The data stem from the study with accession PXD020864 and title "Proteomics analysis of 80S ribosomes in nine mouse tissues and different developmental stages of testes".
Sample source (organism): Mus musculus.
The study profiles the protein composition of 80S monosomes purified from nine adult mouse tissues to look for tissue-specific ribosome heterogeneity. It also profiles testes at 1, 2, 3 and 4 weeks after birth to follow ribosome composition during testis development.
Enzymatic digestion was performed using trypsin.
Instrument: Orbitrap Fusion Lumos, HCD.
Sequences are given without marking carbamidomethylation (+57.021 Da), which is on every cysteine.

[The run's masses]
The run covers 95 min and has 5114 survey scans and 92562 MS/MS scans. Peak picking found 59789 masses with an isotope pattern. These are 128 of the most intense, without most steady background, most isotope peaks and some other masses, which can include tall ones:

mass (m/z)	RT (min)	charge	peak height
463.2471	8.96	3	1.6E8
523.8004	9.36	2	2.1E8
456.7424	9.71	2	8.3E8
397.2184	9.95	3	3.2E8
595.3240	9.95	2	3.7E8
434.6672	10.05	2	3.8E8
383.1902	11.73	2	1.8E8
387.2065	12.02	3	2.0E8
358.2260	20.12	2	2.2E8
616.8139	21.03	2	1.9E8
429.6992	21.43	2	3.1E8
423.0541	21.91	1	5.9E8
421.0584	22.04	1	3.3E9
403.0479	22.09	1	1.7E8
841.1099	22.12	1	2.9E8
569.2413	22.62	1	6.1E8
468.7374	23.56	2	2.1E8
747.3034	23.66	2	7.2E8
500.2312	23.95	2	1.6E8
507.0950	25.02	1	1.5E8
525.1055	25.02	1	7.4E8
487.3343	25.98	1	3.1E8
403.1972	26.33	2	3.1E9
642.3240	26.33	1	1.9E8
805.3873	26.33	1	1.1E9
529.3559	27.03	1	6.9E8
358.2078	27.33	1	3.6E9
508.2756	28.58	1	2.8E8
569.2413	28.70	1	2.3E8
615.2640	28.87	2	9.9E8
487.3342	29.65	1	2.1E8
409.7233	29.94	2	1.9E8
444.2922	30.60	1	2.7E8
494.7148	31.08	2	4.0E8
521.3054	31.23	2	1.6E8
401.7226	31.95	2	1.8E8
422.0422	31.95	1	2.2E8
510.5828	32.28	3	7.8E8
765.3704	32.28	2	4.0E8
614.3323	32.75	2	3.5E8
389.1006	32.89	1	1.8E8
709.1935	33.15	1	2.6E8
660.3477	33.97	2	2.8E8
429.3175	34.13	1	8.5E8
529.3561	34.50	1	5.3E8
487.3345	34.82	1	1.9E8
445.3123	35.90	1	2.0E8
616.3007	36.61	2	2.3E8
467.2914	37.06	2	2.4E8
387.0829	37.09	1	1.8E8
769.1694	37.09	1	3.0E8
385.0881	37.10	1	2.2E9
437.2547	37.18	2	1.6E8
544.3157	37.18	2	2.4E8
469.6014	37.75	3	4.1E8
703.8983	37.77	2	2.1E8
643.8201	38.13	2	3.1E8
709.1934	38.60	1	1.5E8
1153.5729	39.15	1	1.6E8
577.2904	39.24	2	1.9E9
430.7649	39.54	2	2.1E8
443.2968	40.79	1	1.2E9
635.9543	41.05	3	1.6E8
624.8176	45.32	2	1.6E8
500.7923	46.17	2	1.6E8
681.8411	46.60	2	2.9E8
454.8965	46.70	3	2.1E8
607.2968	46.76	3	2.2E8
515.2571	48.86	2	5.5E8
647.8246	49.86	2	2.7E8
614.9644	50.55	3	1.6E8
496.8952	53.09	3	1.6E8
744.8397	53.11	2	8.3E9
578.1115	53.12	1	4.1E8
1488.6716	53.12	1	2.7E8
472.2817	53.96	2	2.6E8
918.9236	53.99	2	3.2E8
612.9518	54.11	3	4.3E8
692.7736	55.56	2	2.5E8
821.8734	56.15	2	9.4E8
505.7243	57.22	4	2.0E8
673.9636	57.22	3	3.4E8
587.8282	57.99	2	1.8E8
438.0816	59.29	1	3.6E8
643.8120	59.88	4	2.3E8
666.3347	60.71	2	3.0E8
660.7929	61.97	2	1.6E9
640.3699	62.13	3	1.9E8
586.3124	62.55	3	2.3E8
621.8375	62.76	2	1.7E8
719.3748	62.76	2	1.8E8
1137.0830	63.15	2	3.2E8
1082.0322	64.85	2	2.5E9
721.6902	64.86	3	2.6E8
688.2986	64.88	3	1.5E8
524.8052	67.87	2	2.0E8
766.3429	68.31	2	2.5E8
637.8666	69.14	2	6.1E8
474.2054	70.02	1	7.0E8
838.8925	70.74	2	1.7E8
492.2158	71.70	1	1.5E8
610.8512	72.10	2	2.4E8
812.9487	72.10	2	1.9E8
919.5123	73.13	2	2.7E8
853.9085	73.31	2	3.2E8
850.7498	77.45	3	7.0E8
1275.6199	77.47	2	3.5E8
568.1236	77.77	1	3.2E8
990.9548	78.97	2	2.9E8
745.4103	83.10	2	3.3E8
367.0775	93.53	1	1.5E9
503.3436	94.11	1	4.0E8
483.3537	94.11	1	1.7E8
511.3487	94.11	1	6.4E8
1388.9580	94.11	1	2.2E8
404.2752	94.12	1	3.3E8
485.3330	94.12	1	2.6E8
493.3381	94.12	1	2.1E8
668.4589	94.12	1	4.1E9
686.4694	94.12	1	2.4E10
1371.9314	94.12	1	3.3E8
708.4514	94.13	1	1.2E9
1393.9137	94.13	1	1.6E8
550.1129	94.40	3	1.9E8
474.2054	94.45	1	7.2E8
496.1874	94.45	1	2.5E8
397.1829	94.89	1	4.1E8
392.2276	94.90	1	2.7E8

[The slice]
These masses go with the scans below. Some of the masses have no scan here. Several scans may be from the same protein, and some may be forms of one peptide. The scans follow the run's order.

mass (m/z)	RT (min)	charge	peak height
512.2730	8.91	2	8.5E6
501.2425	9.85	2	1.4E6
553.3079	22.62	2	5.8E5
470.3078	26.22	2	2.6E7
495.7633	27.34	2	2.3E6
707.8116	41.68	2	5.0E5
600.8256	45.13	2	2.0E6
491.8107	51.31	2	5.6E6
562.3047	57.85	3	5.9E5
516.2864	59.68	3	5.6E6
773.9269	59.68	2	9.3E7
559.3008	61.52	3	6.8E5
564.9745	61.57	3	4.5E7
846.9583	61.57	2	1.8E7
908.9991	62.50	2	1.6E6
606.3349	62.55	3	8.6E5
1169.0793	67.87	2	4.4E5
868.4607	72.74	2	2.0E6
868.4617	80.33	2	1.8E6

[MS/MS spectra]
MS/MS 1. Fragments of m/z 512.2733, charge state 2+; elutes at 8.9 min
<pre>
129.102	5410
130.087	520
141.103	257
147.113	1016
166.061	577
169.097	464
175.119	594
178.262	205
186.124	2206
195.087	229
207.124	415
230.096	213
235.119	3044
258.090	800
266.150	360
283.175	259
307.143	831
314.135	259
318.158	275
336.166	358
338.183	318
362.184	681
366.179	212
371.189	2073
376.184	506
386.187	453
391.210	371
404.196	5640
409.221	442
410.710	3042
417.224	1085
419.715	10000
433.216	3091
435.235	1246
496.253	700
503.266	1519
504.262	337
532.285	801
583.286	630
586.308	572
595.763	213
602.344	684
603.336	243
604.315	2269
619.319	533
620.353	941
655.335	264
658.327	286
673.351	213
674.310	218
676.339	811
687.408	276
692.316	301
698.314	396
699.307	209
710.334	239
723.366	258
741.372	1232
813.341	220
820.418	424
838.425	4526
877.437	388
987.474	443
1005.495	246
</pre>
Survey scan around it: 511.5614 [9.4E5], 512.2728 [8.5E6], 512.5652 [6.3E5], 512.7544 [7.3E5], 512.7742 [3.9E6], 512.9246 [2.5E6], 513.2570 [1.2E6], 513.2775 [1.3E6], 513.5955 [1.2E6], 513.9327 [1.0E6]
Marked peaks: 129.102 = y1-H2O, 130.087 = y1-NH3, 147.113 = y1, 169.097 = b2-NH3, 186.124 = b2, 207.124 = int PH-CO, 230.096 = int PC-CO, 235.119 = int PH, 258.090 = int PC, 266.150 = b3-NH3, 283.175 = b3, 307.143 = y2, 318.158 = int PHT-H2O, 336.166 = int PHT, 338.183 = int HTV, 362.184 = y6-H2O++, 371.189 = y6++, 386.187 = y3-H2O, 404.196 = y3, 410.710 = y7-H2O++, 419.715 = y7++, 435.235 = int PHTV, 503.266 = y4, 504.262 = b5-NH3, 532.285 = int PHTVP, 586.308 = y5-H2O, 602.344 = b6-H2O, 604.315 = y5, 620.353 = b6, 692.316 = int PHTVPC, 723.366 = y6-H2O, 741.372 = y6, 820.418 = y7-H2O, 838.425 = y7, 877.437 = b8
Assignment: GKPHTVPCK, high, 99%

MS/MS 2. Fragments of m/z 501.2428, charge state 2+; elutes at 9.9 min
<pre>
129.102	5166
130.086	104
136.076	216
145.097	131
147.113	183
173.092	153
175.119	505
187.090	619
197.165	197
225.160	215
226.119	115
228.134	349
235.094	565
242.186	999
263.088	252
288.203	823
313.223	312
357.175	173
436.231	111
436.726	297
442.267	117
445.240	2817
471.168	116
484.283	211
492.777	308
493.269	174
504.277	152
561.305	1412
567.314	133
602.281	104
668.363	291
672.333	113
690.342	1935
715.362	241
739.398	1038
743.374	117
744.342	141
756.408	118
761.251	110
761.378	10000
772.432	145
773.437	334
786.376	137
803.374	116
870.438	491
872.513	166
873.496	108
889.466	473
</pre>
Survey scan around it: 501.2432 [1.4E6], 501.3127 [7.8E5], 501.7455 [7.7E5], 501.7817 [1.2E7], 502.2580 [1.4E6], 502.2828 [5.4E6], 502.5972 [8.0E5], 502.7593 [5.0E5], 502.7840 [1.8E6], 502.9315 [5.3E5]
Marked peaks: 129.102 = y1-H2O, 130.086 = y1-NH3, 136.076 = imm Y, 147.113 = y1, 235.094 = a2, 263.088 = b2, 567.314 = y4, 668.363 = y5, 739.398 = y6, 870.438 = y7
Assignment: MMATYKEK, fairly high, 90%
Probable second peptide in the scan: LKAEGSEIR, charge 2, m/z 501.78; its peaks: 175.119 = y1, 242.186 = b2, 288.203 = y2, 313.223 = b3, 442.267 = b4, 504.277 = y4, 690.342 = y6, 715.362 = b7, 761.378 = y7

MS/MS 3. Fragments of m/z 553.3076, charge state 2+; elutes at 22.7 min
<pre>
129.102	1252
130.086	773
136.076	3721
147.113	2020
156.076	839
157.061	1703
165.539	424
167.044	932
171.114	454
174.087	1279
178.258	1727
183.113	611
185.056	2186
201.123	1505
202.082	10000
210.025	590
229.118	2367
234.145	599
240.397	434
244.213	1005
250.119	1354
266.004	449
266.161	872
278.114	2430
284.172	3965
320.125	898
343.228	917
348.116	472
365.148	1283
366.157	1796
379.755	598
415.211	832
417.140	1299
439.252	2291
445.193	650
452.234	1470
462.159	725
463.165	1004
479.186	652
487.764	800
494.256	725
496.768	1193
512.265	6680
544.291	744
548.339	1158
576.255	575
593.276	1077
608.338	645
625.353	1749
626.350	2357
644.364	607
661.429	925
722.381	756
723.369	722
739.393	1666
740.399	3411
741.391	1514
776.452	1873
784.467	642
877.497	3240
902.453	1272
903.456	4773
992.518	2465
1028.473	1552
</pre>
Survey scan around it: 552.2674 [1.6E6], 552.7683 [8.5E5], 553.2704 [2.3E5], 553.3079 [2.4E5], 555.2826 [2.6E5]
Marked peaks: 129.102 = y1-H2O, 130.086 = y1-NH3, 147.113 = y1, 201.123 = a2, 229.118 = b2, 234.145 = y2, 266.161 = y5-NH3++, 439.252 = y8++, 445.193 = b4, 487.764 = y9-H2O++, 496.768 = y9++, 548.339 = y5, 661.429 = y6, 776.452 = y7, 877.497 = y8, 992.518 = y9
Assignment: IDTDLSKVSK, high, 99%

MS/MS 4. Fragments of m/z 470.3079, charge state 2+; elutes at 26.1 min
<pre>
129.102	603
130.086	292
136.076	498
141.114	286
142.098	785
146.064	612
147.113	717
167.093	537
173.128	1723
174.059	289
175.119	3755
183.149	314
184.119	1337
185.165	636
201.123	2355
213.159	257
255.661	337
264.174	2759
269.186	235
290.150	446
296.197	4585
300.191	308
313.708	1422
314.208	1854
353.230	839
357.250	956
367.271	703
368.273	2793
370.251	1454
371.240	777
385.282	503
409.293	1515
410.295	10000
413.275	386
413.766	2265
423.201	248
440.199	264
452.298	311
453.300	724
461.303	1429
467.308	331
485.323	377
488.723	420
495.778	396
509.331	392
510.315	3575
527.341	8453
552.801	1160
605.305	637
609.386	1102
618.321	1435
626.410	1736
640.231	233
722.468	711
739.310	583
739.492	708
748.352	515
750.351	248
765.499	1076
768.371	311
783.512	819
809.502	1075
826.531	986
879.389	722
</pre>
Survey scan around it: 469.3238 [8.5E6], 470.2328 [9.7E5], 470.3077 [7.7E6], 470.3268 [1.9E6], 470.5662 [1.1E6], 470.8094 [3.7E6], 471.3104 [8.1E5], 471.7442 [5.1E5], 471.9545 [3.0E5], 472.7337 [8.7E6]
Marked peaks: 173.128 = a2, 175.119 = y1, 185.165 = int IV-CO, 201.123 = b2, 213.159 = int IV, 255.661 = y4-NH3++, 264.174 = y4++, 296.197 = b3-H2O, 300.191 = int SIV, 313.708 = y5++, 314.208 = b3, 353.230 = int PVR, 370.251 = y6++, 385.282 = a4, 413.275 = b4, 413.766 = y7++, 452.298 = int VPVR, 461.303 = precursor-H2O++, 509.331 = y4-H2O, 510.315 = y4-NH3, 527.341 = y4, 626.410 = y5, 722.468 = y6-NH3, 739.492 = y6, 765.499 = b7, 809.502 = y7-NH3, 826.531 = y7
Assignment: LSIVPVRR, high, 99%

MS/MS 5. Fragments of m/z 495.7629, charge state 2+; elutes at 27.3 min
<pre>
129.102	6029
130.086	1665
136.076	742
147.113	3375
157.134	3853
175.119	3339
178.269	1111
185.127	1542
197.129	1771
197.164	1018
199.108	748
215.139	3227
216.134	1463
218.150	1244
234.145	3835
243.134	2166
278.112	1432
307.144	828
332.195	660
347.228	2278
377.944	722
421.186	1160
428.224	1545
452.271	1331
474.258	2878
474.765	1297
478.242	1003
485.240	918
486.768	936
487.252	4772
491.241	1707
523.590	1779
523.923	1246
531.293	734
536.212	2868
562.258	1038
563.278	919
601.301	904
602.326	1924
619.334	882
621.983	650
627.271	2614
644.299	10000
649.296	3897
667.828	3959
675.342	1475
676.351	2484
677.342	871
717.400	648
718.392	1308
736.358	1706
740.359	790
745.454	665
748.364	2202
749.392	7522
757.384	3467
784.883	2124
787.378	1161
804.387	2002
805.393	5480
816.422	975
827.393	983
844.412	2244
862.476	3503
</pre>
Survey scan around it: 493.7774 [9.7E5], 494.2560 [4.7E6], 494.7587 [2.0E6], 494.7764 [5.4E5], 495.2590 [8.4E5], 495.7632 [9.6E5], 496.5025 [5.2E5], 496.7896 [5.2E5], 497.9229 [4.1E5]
Marked peaks: 129.102 = y1-H2O, 130.086 = y1-NH3, 147.113 = y1, 216.134 = y2-H2O, 234.145 = y2, 347.228 = y3, 428.224 = b3, 487.252 = precursor-NH3++, 627.271 = b5-NH3, 644.299 = b5, 740.359 = b6-NH3, 757.384 = b6, 816.422 = a7, 827.393 = b7-NH3, 844.412 = b7
Assignment: (carb)-RIDTDLSK, medium, 80%

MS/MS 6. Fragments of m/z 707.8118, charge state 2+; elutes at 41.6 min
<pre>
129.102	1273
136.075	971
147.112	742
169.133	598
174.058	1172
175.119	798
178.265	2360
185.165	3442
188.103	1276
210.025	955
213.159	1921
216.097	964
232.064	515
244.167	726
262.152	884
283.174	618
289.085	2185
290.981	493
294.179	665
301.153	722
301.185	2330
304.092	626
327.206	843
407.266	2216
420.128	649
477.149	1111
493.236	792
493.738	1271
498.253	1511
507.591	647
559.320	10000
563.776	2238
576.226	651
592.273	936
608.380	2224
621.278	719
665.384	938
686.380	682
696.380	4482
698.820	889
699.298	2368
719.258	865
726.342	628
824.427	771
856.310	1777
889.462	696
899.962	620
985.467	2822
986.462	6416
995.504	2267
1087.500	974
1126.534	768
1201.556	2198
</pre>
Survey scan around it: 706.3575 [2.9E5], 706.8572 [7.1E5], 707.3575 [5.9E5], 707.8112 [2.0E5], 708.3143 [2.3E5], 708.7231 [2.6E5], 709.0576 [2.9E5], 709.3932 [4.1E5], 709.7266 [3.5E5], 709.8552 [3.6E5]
Marked peaks: 174.058 = b1, 175.119 = y1, 262.152 = y2, 289.085 = b2, 420.128 = b3, 477.149 = b4, 498.253 = y9++, 559.320 = y5, 563.776 = y10++, 696.380 = y6, 699.298 = precursor-NH3++, 719.258 = b6, 856.310 = b7, 995.504 = y9, 1126.534 = y10
Assignment: (ac)-MDMGNQHPSISR, high, 99%

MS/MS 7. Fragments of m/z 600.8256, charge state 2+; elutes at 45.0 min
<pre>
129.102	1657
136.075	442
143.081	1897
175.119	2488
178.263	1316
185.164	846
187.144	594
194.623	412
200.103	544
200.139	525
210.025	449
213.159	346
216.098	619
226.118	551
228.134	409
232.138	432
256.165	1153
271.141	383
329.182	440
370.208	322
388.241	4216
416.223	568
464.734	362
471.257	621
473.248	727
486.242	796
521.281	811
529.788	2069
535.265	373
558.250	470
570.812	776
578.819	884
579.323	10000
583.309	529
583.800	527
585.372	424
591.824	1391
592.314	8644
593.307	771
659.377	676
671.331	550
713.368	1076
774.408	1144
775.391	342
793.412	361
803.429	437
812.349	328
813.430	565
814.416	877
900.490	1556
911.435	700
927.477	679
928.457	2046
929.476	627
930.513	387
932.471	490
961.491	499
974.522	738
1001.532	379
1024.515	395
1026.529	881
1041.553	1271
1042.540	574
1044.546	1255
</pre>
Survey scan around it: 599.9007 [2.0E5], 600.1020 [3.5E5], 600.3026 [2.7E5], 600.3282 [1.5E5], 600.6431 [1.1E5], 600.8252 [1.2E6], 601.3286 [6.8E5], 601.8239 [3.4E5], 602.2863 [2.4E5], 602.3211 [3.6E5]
Marked peaks: 143.081 = b1, 175.119 = y1, 200.139 = int LN-CO, 216.098 = int NT, 228.134 = int LN, 256.165 = b2, 329.182 = int LNT, 370.208 = b3, 388.241 = y3, 416.223 = y7++, 464.734 = y8-NH3++, 471.257 = b4, 473.248 = y8++, 486.242 = y4-NH3, 529.788 = y9++, 591.824 = precursor-H2O++, 592.314 = precursor-NH3++, 713.368 = y6-NH3, 813.430 = y7-H2O, 814.416 = y7-NH3, 927.477 = y8-H2O, 928.457 = y8-NH3, 1026.529 = b9
Assignment: (carb)-VLNTNIDGRR, fairly high, 90%

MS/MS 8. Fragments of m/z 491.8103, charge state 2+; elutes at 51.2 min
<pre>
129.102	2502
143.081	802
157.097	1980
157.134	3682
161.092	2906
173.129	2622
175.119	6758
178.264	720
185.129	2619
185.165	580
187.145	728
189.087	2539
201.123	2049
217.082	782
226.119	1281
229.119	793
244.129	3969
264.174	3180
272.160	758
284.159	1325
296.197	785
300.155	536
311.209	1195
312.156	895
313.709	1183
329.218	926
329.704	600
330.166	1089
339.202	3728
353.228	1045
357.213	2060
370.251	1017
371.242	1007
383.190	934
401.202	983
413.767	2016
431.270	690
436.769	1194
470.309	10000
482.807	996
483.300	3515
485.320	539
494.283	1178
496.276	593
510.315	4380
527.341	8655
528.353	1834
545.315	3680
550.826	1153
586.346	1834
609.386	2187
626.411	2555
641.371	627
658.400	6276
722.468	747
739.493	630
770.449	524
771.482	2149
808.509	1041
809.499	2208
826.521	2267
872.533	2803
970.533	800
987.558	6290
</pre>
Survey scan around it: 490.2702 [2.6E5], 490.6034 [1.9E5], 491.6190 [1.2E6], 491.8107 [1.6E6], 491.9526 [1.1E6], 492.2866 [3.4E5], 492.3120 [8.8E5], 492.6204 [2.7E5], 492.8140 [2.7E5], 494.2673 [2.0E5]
Relative to scan 4, this peptide measures about 43.00 Da heavier. Recurring here: scan 4's y4, y4++, y5, y5++, y6, y6++, y7 and y7++. Moved by the same mass: that scan's b2 to 244.129, b3 to 357.213, b7 to 808.509.
Marked peaks: 129.102 = a1, 157.097 = b1, 173.129 = int SI-CO, 175.119 = y1, 201.123 = int SI, 226.119 = b2-H2O, 244.129 = b2, 264.174 = y4++, 296.197 = int VPV, 313.709 = y5++, 329.218 = a3, 339.202 = b3-H2O, 353.228 = int PVR, 357.213 = b3, 370.251 = y6++, 413.767 = y7++, 482.807 = precursor-H2O++, 483.300 = precursor-NH3++, 510.315 = y4-NH3, 527.341 = y4, 609.386 = y5-NH3, 626.411 = y5, 722.468 = y6-NH3, 739.493 = y6, 808.509 = b7, 809.499 = y7-NH3, 826.521 = y7
Assignment: (carb)-LSIVPVRR, fairly high, 85%

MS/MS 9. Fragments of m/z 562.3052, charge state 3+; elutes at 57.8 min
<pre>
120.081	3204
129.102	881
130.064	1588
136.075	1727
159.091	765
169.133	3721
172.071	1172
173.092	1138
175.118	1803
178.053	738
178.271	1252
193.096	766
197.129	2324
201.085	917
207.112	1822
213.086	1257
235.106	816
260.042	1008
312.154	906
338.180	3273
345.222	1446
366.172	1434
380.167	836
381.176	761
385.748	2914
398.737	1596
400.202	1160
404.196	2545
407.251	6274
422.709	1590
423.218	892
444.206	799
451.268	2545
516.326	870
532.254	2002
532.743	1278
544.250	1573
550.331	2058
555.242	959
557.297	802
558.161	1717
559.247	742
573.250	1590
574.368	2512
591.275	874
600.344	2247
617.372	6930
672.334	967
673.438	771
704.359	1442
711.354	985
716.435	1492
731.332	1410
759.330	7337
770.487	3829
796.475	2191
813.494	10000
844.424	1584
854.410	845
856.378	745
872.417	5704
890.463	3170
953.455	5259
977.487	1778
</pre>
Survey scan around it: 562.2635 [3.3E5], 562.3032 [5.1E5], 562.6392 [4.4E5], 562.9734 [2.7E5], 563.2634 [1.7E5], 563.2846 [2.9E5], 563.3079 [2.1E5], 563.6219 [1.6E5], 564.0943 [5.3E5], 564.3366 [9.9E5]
Marked peaks: 159.091 = imm W, 169.133 = int PV-CO, 173.092 = a2, 175.118 = y1, 197.129 = int PV, 201.085 = b2, 345.222 = y3, 380.167 = b6++, 398.737 = y7-NH3++, 407.251 = y7++, 444.206 = b4, 516.326 = y4, 555.242 = b5-H2O, 559.247 = int DKEW, 573.250 = b5, 600.344 = y5-NH3, 617.372 = y5, 716.435 = y6, 731.332 = a6, 759.330 = b6, 796.475 = y7-NH3, 813.494 = y7, 854.410 = b7-H2O, 872.417 = b7
Assignment: AEDKEWIPVTK(carb)LGR, fairly high, 90%

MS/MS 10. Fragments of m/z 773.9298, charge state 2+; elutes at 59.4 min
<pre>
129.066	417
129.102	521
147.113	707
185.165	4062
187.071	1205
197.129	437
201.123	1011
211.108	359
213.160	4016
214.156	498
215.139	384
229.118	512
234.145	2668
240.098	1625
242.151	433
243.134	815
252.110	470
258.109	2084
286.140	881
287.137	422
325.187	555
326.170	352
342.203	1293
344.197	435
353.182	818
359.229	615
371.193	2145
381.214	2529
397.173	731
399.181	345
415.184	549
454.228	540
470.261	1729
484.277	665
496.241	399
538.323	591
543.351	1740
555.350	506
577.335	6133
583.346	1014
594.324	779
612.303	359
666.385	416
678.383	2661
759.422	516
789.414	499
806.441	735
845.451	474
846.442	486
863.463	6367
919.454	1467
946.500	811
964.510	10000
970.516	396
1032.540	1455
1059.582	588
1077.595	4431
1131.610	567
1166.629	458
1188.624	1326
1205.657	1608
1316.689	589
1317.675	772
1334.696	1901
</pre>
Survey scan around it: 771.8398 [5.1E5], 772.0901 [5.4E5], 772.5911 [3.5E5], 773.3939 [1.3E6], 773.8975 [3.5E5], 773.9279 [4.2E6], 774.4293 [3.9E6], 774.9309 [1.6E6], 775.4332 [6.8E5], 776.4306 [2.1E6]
Marked peaks: 129.102 = y1-H2O, 147.113 = y1, 185.165 = a2, 197.129 = int PV, 213.160 = b2, 214.156 = int QL-CO, 215.139 = int LT, 234.145 = y2, 240.098 = int EQ-H2O, 242.151 = int QL, 243.134 = int LE, 258.109 = int EQ, 287.137 = int TGQ, 342.203 = b3, 344.197 = int PVF, 353.182 = int LEQ-H2O, 371.193 = int LEQ, 381.214 = y3, 470.261 = b4, 484.277 = int LEQL, 555.350 = a5, 577.335 = y5, 583.346 = b5, 594.324 = y11-H2O++, 666.385 = b6-H2O, 678.383 = y6, 789.414 = y7-NH3, 806.441 = y7, 845.451 = y8-H2O, 846.442 = y8-NH3, 863.463 = y8, 946.500 = y9-H2O, 964.510 = y9, 970.516 = b9, 1059.582 = y10-H2O, 1077.595 = y10, 1188.624 = y11-NH3, 1205.657 = y11, 1316.689 = y12-H2O, 1317.675 = y12-NH3, 1334.696 = y12
Assignment: VLEQLTGQTPVFSK, high, 99%

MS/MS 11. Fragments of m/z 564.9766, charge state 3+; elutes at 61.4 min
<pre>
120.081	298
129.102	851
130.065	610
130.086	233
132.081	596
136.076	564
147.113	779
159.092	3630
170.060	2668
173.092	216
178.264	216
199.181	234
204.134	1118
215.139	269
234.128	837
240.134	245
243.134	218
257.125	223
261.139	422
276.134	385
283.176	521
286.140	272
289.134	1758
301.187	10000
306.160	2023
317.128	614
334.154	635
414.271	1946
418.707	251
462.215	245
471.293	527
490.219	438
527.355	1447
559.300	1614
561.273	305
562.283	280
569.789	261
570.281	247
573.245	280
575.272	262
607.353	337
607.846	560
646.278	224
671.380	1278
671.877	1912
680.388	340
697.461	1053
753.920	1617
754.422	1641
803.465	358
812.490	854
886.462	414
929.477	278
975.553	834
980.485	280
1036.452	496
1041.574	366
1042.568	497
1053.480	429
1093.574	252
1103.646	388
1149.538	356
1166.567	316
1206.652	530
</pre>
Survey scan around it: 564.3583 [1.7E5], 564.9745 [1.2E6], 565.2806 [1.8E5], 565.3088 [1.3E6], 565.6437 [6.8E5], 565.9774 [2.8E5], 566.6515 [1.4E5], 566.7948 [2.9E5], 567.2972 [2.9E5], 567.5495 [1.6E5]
Marked peaks: 120.081 = imm F, 129.102 = y1-H2O, 130.086 = y1-NH3, 136.076 = imm Y, 147.113 = y1, 159.092 = imm W, 204.134 = y2, 257.125 = int QQ, 276.134 = int FQ, 283.176 = y3-H2O, 286.140 = int DGI, 301.187 = y3, 306.160 = a2, 334.154 = b2, 414.271 = y4, 462.215 = b3, 490.219 = b7-NH3++, 527.355 = y5, 559.300 = precursor-NH3+++, 573.245 = b4-NH3, 575.272 = b9-NH3++, 607.353 = y11-H2O++, 607.846 = y11-NH3++, 671.380 = y12-H2O++, 671.877 = y12-NH3++, 680.388 = y12++, 697.461 = y7, 753.920 = y13++, 754.422 = y13++ iso1, 812.490 = y8, 975.553 = y9, 1036.452 = b8-NH3, 1053.480 = b8, 1103.646 = y10, 1149.538 = b9-NH3, 1166.567 = b9
Assignment: WFQQKYDGIILPGK, high, 99%

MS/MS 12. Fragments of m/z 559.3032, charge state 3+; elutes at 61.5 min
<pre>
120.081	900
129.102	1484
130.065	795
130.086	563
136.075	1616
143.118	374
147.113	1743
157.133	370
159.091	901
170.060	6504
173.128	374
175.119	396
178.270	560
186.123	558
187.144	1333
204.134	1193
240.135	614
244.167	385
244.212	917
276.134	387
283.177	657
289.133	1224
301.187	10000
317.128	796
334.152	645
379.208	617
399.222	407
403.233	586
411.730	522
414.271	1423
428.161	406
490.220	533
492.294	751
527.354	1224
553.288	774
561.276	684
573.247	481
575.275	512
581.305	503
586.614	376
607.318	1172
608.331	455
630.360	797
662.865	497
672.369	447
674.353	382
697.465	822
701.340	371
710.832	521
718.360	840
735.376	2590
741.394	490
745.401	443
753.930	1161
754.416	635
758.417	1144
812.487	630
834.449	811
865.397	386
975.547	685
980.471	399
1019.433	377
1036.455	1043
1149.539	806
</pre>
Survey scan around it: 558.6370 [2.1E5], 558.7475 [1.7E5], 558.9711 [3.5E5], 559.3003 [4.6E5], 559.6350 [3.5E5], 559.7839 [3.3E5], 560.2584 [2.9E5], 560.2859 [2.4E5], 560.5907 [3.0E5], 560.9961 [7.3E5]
Marked peaks: 120.081 = imm F, 129.102 = y1-H2O, 130.086 = y1-NH3, 136.075 = imm Y, 147.113 = y1, 159.091 = imm W, 186.123 = y2-H2O, 204.134 = y2, 283.177 = y3-H2O, 301.187 = y3, 334.152 = b2, 399.222 = int DGII, 414.271 = y4, 428.161 = b3-NH3, 490.220 = b7++, 527.354 = y5, 553.288 = precursor-H2O+++, 573.247 = b4, 575.275 = b9++, 662.865 = y12-H2O++, 697.465 = y7, 701.340 = b5, 745.401 = y13++, 812.487 = y8, 975.547 = y9, 1019.433 = b8-NH3, 1036.455 = b8, 1149.539 = b9
Assignment: WFQ(-nh3)QKYDGIILPGK, very low, 35%; WFQQ(-nh3)KYDGIILPGK, very low, 5%
Same sequence; the site is what is uncertain.

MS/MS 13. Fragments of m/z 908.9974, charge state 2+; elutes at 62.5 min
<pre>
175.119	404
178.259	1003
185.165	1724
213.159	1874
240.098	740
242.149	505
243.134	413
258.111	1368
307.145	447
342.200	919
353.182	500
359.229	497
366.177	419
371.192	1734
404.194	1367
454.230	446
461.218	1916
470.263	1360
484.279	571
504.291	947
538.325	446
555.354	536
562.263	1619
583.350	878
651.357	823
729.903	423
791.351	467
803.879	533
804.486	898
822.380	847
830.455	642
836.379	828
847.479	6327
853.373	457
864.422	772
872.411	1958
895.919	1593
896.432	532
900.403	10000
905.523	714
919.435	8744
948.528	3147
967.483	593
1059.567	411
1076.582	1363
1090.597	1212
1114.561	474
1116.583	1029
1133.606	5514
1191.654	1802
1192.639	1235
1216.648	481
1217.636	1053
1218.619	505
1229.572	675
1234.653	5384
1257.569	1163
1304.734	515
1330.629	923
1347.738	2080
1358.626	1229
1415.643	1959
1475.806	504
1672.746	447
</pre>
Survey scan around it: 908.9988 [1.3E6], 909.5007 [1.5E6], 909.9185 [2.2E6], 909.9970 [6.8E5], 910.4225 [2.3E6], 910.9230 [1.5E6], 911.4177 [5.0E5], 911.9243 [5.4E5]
Against scan 10, the neutral mass is about 270.14 Da heavier. The peaks in common include that scan's b2, b3, b4 and b5. Shifted by that mass: that scan's y2 to 504.291 (y4 here), y3 to 651.357 (y5 here), y5 to 847.479 (y7 here), y6 to 948.528 (y8 here), y7 to 1076.582 (y9 here).
Marked peaks: 175.119 = y1, 185.165 = a2, 213.159 = b2, 240.098 = int EQ-H2O, 242.149 = int QL, 243.134 = int LE, 258.111 = int EQ, 342.200 = b3, 353.182 = int LEQ-H2O, 371.192 = int LEQ, 470.263 = b4, 484.279 = int LEQL, 504.291 = y4, 555.354 = a5, 583.350 = b5, 651.357 = y5, 830.455 = y7-NH3, 847.479 = y7, 948.528 = y8, 1059.567 = y9-NH3, 1076.582 = y9, 1116.583 = y10-NH3, 1133.606 = y10, 1216.648 = y11-H2O, 1217.636 = y11-NH3, 1234.653 = y11, 1347.738 = y12, 1475.806 = y13
Assignment: VLEQLTGQTPVFSK(carb)AR, fairly high, 90%

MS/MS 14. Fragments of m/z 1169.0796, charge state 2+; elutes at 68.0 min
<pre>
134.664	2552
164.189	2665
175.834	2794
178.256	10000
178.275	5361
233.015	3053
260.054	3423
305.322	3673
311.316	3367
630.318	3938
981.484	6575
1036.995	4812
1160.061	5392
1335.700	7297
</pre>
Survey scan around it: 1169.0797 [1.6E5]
Marked peaks: 630.318 = y6, 981.484 = b18++, 1036.995 = y19-NH3++, 1160.061 = precursor-NH3++, 1335.700 = y13
Assignment: VFQPMFNHSIFTSAVSPAAER at M+1, low, 60%

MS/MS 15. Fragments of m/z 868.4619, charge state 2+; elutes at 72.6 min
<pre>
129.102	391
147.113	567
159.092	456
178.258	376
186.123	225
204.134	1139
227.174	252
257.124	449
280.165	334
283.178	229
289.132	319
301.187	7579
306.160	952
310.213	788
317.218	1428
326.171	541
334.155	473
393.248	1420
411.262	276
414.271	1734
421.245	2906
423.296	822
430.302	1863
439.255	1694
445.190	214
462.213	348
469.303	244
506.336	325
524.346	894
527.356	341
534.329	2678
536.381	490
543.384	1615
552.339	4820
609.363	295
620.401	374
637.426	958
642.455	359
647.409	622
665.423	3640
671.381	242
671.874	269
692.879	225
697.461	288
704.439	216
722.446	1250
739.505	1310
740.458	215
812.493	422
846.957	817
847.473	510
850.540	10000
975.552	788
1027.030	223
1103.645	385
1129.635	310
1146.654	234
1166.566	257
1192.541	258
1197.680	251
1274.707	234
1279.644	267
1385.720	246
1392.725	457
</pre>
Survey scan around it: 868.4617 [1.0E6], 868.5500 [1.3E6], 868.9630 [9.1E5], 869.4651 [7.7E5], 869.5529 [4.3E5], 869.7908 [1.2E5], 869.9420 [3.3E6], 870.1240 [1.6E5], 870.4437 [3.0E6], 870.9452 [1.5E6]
Compared with scan 11, the neutral mass is about 43.00 Da heavier. Recurring here: scan 11's y1, y2, y3, y4, y5, y7, y8 and y9. Moved by the same mass: scan 11's y10 to 1146.654.
Marked peaks: 129.102 = y1-H2O, 147.113 = y1, 159.092 = imm W, 186.123 = y2-H2O, 204.134 = y2, 283.178 = y3-H2O, 301.187 = y3, 306.160 = a2, 334.155 = b2, 414.271 = y4, 445.190 = b3-NH3, 462.213 = b3, 527.356 = y5, 692.879 = y12-H2O++, 697.461 = y7, 812.493 = y8, 975.552 = y9, 1129.635 = y10-NH3, 1146.654 = y10, 1192.541 = b9-NH3, 1274.707 = y11
Assignment: WFQQK(carb)YDGIILPGK, fairly high, 90%

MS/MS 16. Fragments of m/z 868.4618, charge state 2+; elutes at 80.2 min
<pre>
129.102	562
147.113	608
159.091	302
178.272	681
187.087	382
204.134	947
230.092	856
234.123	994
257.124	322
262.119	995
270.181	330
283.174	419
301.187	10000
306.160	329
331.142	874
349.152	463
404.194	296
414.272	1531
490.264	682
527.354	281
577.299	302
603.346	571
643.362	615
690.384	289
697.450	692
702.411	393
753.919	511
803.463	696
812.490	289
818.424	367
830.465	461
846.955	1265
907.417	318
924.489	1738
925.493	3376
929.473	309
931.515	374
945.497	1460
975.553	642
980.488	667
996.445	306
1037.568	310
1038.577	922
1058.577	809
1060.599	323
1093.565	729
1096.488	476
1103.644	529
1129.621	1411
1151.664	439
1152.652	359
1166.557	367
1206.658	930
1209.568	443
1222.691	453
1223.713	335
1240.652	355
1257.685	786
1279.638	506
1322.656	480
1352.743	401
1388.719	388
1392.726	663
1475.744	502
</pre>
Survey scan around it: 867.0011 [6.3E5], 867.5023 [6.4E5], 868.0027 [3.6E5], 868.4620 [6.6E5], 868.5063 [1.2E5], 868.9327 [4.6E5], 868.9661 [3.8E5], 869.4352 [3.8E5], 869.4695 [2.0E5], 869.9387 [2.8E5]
The same precursor as scan 15, but 8 min later. A modification may sit on another residue here, which would move the fragments between the two sites. Shared peaks include scan 15's y1, y2, y3, y4, y5, y8 and y9.
Marked peaks: 129.102 = y1-H2O, 147.113 = y1, 159.091 = imm W, 204.134 = y2, 230.092 = b1, 283.174 = y3-H2O, 301.187 = y3, 404.194 = int FQQ, 414.272 = y4, 527.354 = y5, 753.919 = y13++, 812.490 = y8, 907.417 = b6-NH3, 975.553 = y9, 1096.488 = b8, 1103.644 = y10, 1209.568 = b9, 1322.656 = b10
Assignment: (carb)-WFQQKYDGIILPGK, fairly high, 90%

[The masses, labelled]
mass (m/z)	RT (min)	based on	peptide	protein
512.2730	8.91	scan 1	GKPHTVPCK	Rps2
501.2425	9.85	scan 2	MMATYKEK	Sdhb
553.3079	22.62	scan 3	IDTDLSKVSK	Sdhb
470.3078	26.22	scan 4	LSIVPVRR	Rps2
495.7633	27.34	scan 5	(carb)-RIDTDLSK (uncertain)	Sdhb, if the peptide is right
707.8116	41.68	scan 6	(ac)-MDMGNQHPSISR	Bag5
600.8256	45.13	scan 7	(carb)-VLNTNIDGRR	Rps18
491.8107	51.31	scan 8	(carb)-LSIVPVRR	Rps2
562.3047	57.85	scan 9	AEDKEWIPVTK(carb)LGR	Rps2
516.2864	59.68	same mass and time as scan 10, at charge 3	VLEQLTGQTPVFSK	Rpl11
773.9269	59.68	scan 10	VLEQLTGQTPVFSK	Rpl11
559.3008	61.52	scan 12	WFQ(-nh3)QKYDGIILPGK (only a guess)	Rpl11, if the peptide is right
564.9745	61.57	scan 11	WFQQKYDGIILPGK	Rpl11
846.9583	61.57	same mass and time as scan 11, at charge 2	WFQQKYDGIILPGK	Rpl11
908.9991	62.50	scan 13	VLEQLTGQTPVFSK(carb)AR	Rpl11
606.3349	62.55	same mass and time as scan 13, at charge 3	VLEQLTGQTPVFSK(carb)AR	Rpl11
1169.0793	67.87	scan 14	VFQPMFNHSIFTSAVSPAAER at M+1 (uncertain)	Slc4a4 (or a close relative), if the peptide is right
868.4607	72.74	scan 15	WFQQK(carb)YDGIILPGK	Rpl11
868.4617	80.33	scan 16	(carb)-WFQQKYDGIILPGK	Rpl11

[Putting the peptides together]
- Scans 1, 4, 8 and 9: 3 peptides of Small ribosomal subunit protein uS5 (Rps2, P25444). These scans cover residues 55-68, 160-167 and 175-183 of its 293 residues.
- Scans 2 and 3: 2 peptides of Succinate dehydrogenase [ubiquinone] iron-sulfur subunit, mitochondrial (Sdhb, Q9CQA3). These scans cover residues 119-128 and 271-278 of its 282 residues. Scan 5 may belong here too.
- Scans 10, 11, 13, 15 and 16: 3 peptides of Large ribosomal subunit protein uL5 (Rpl11, Q9CXW4). These scans cover residues 39-54 and 165-178 of its 178 residues. Scan 12 may belong here too.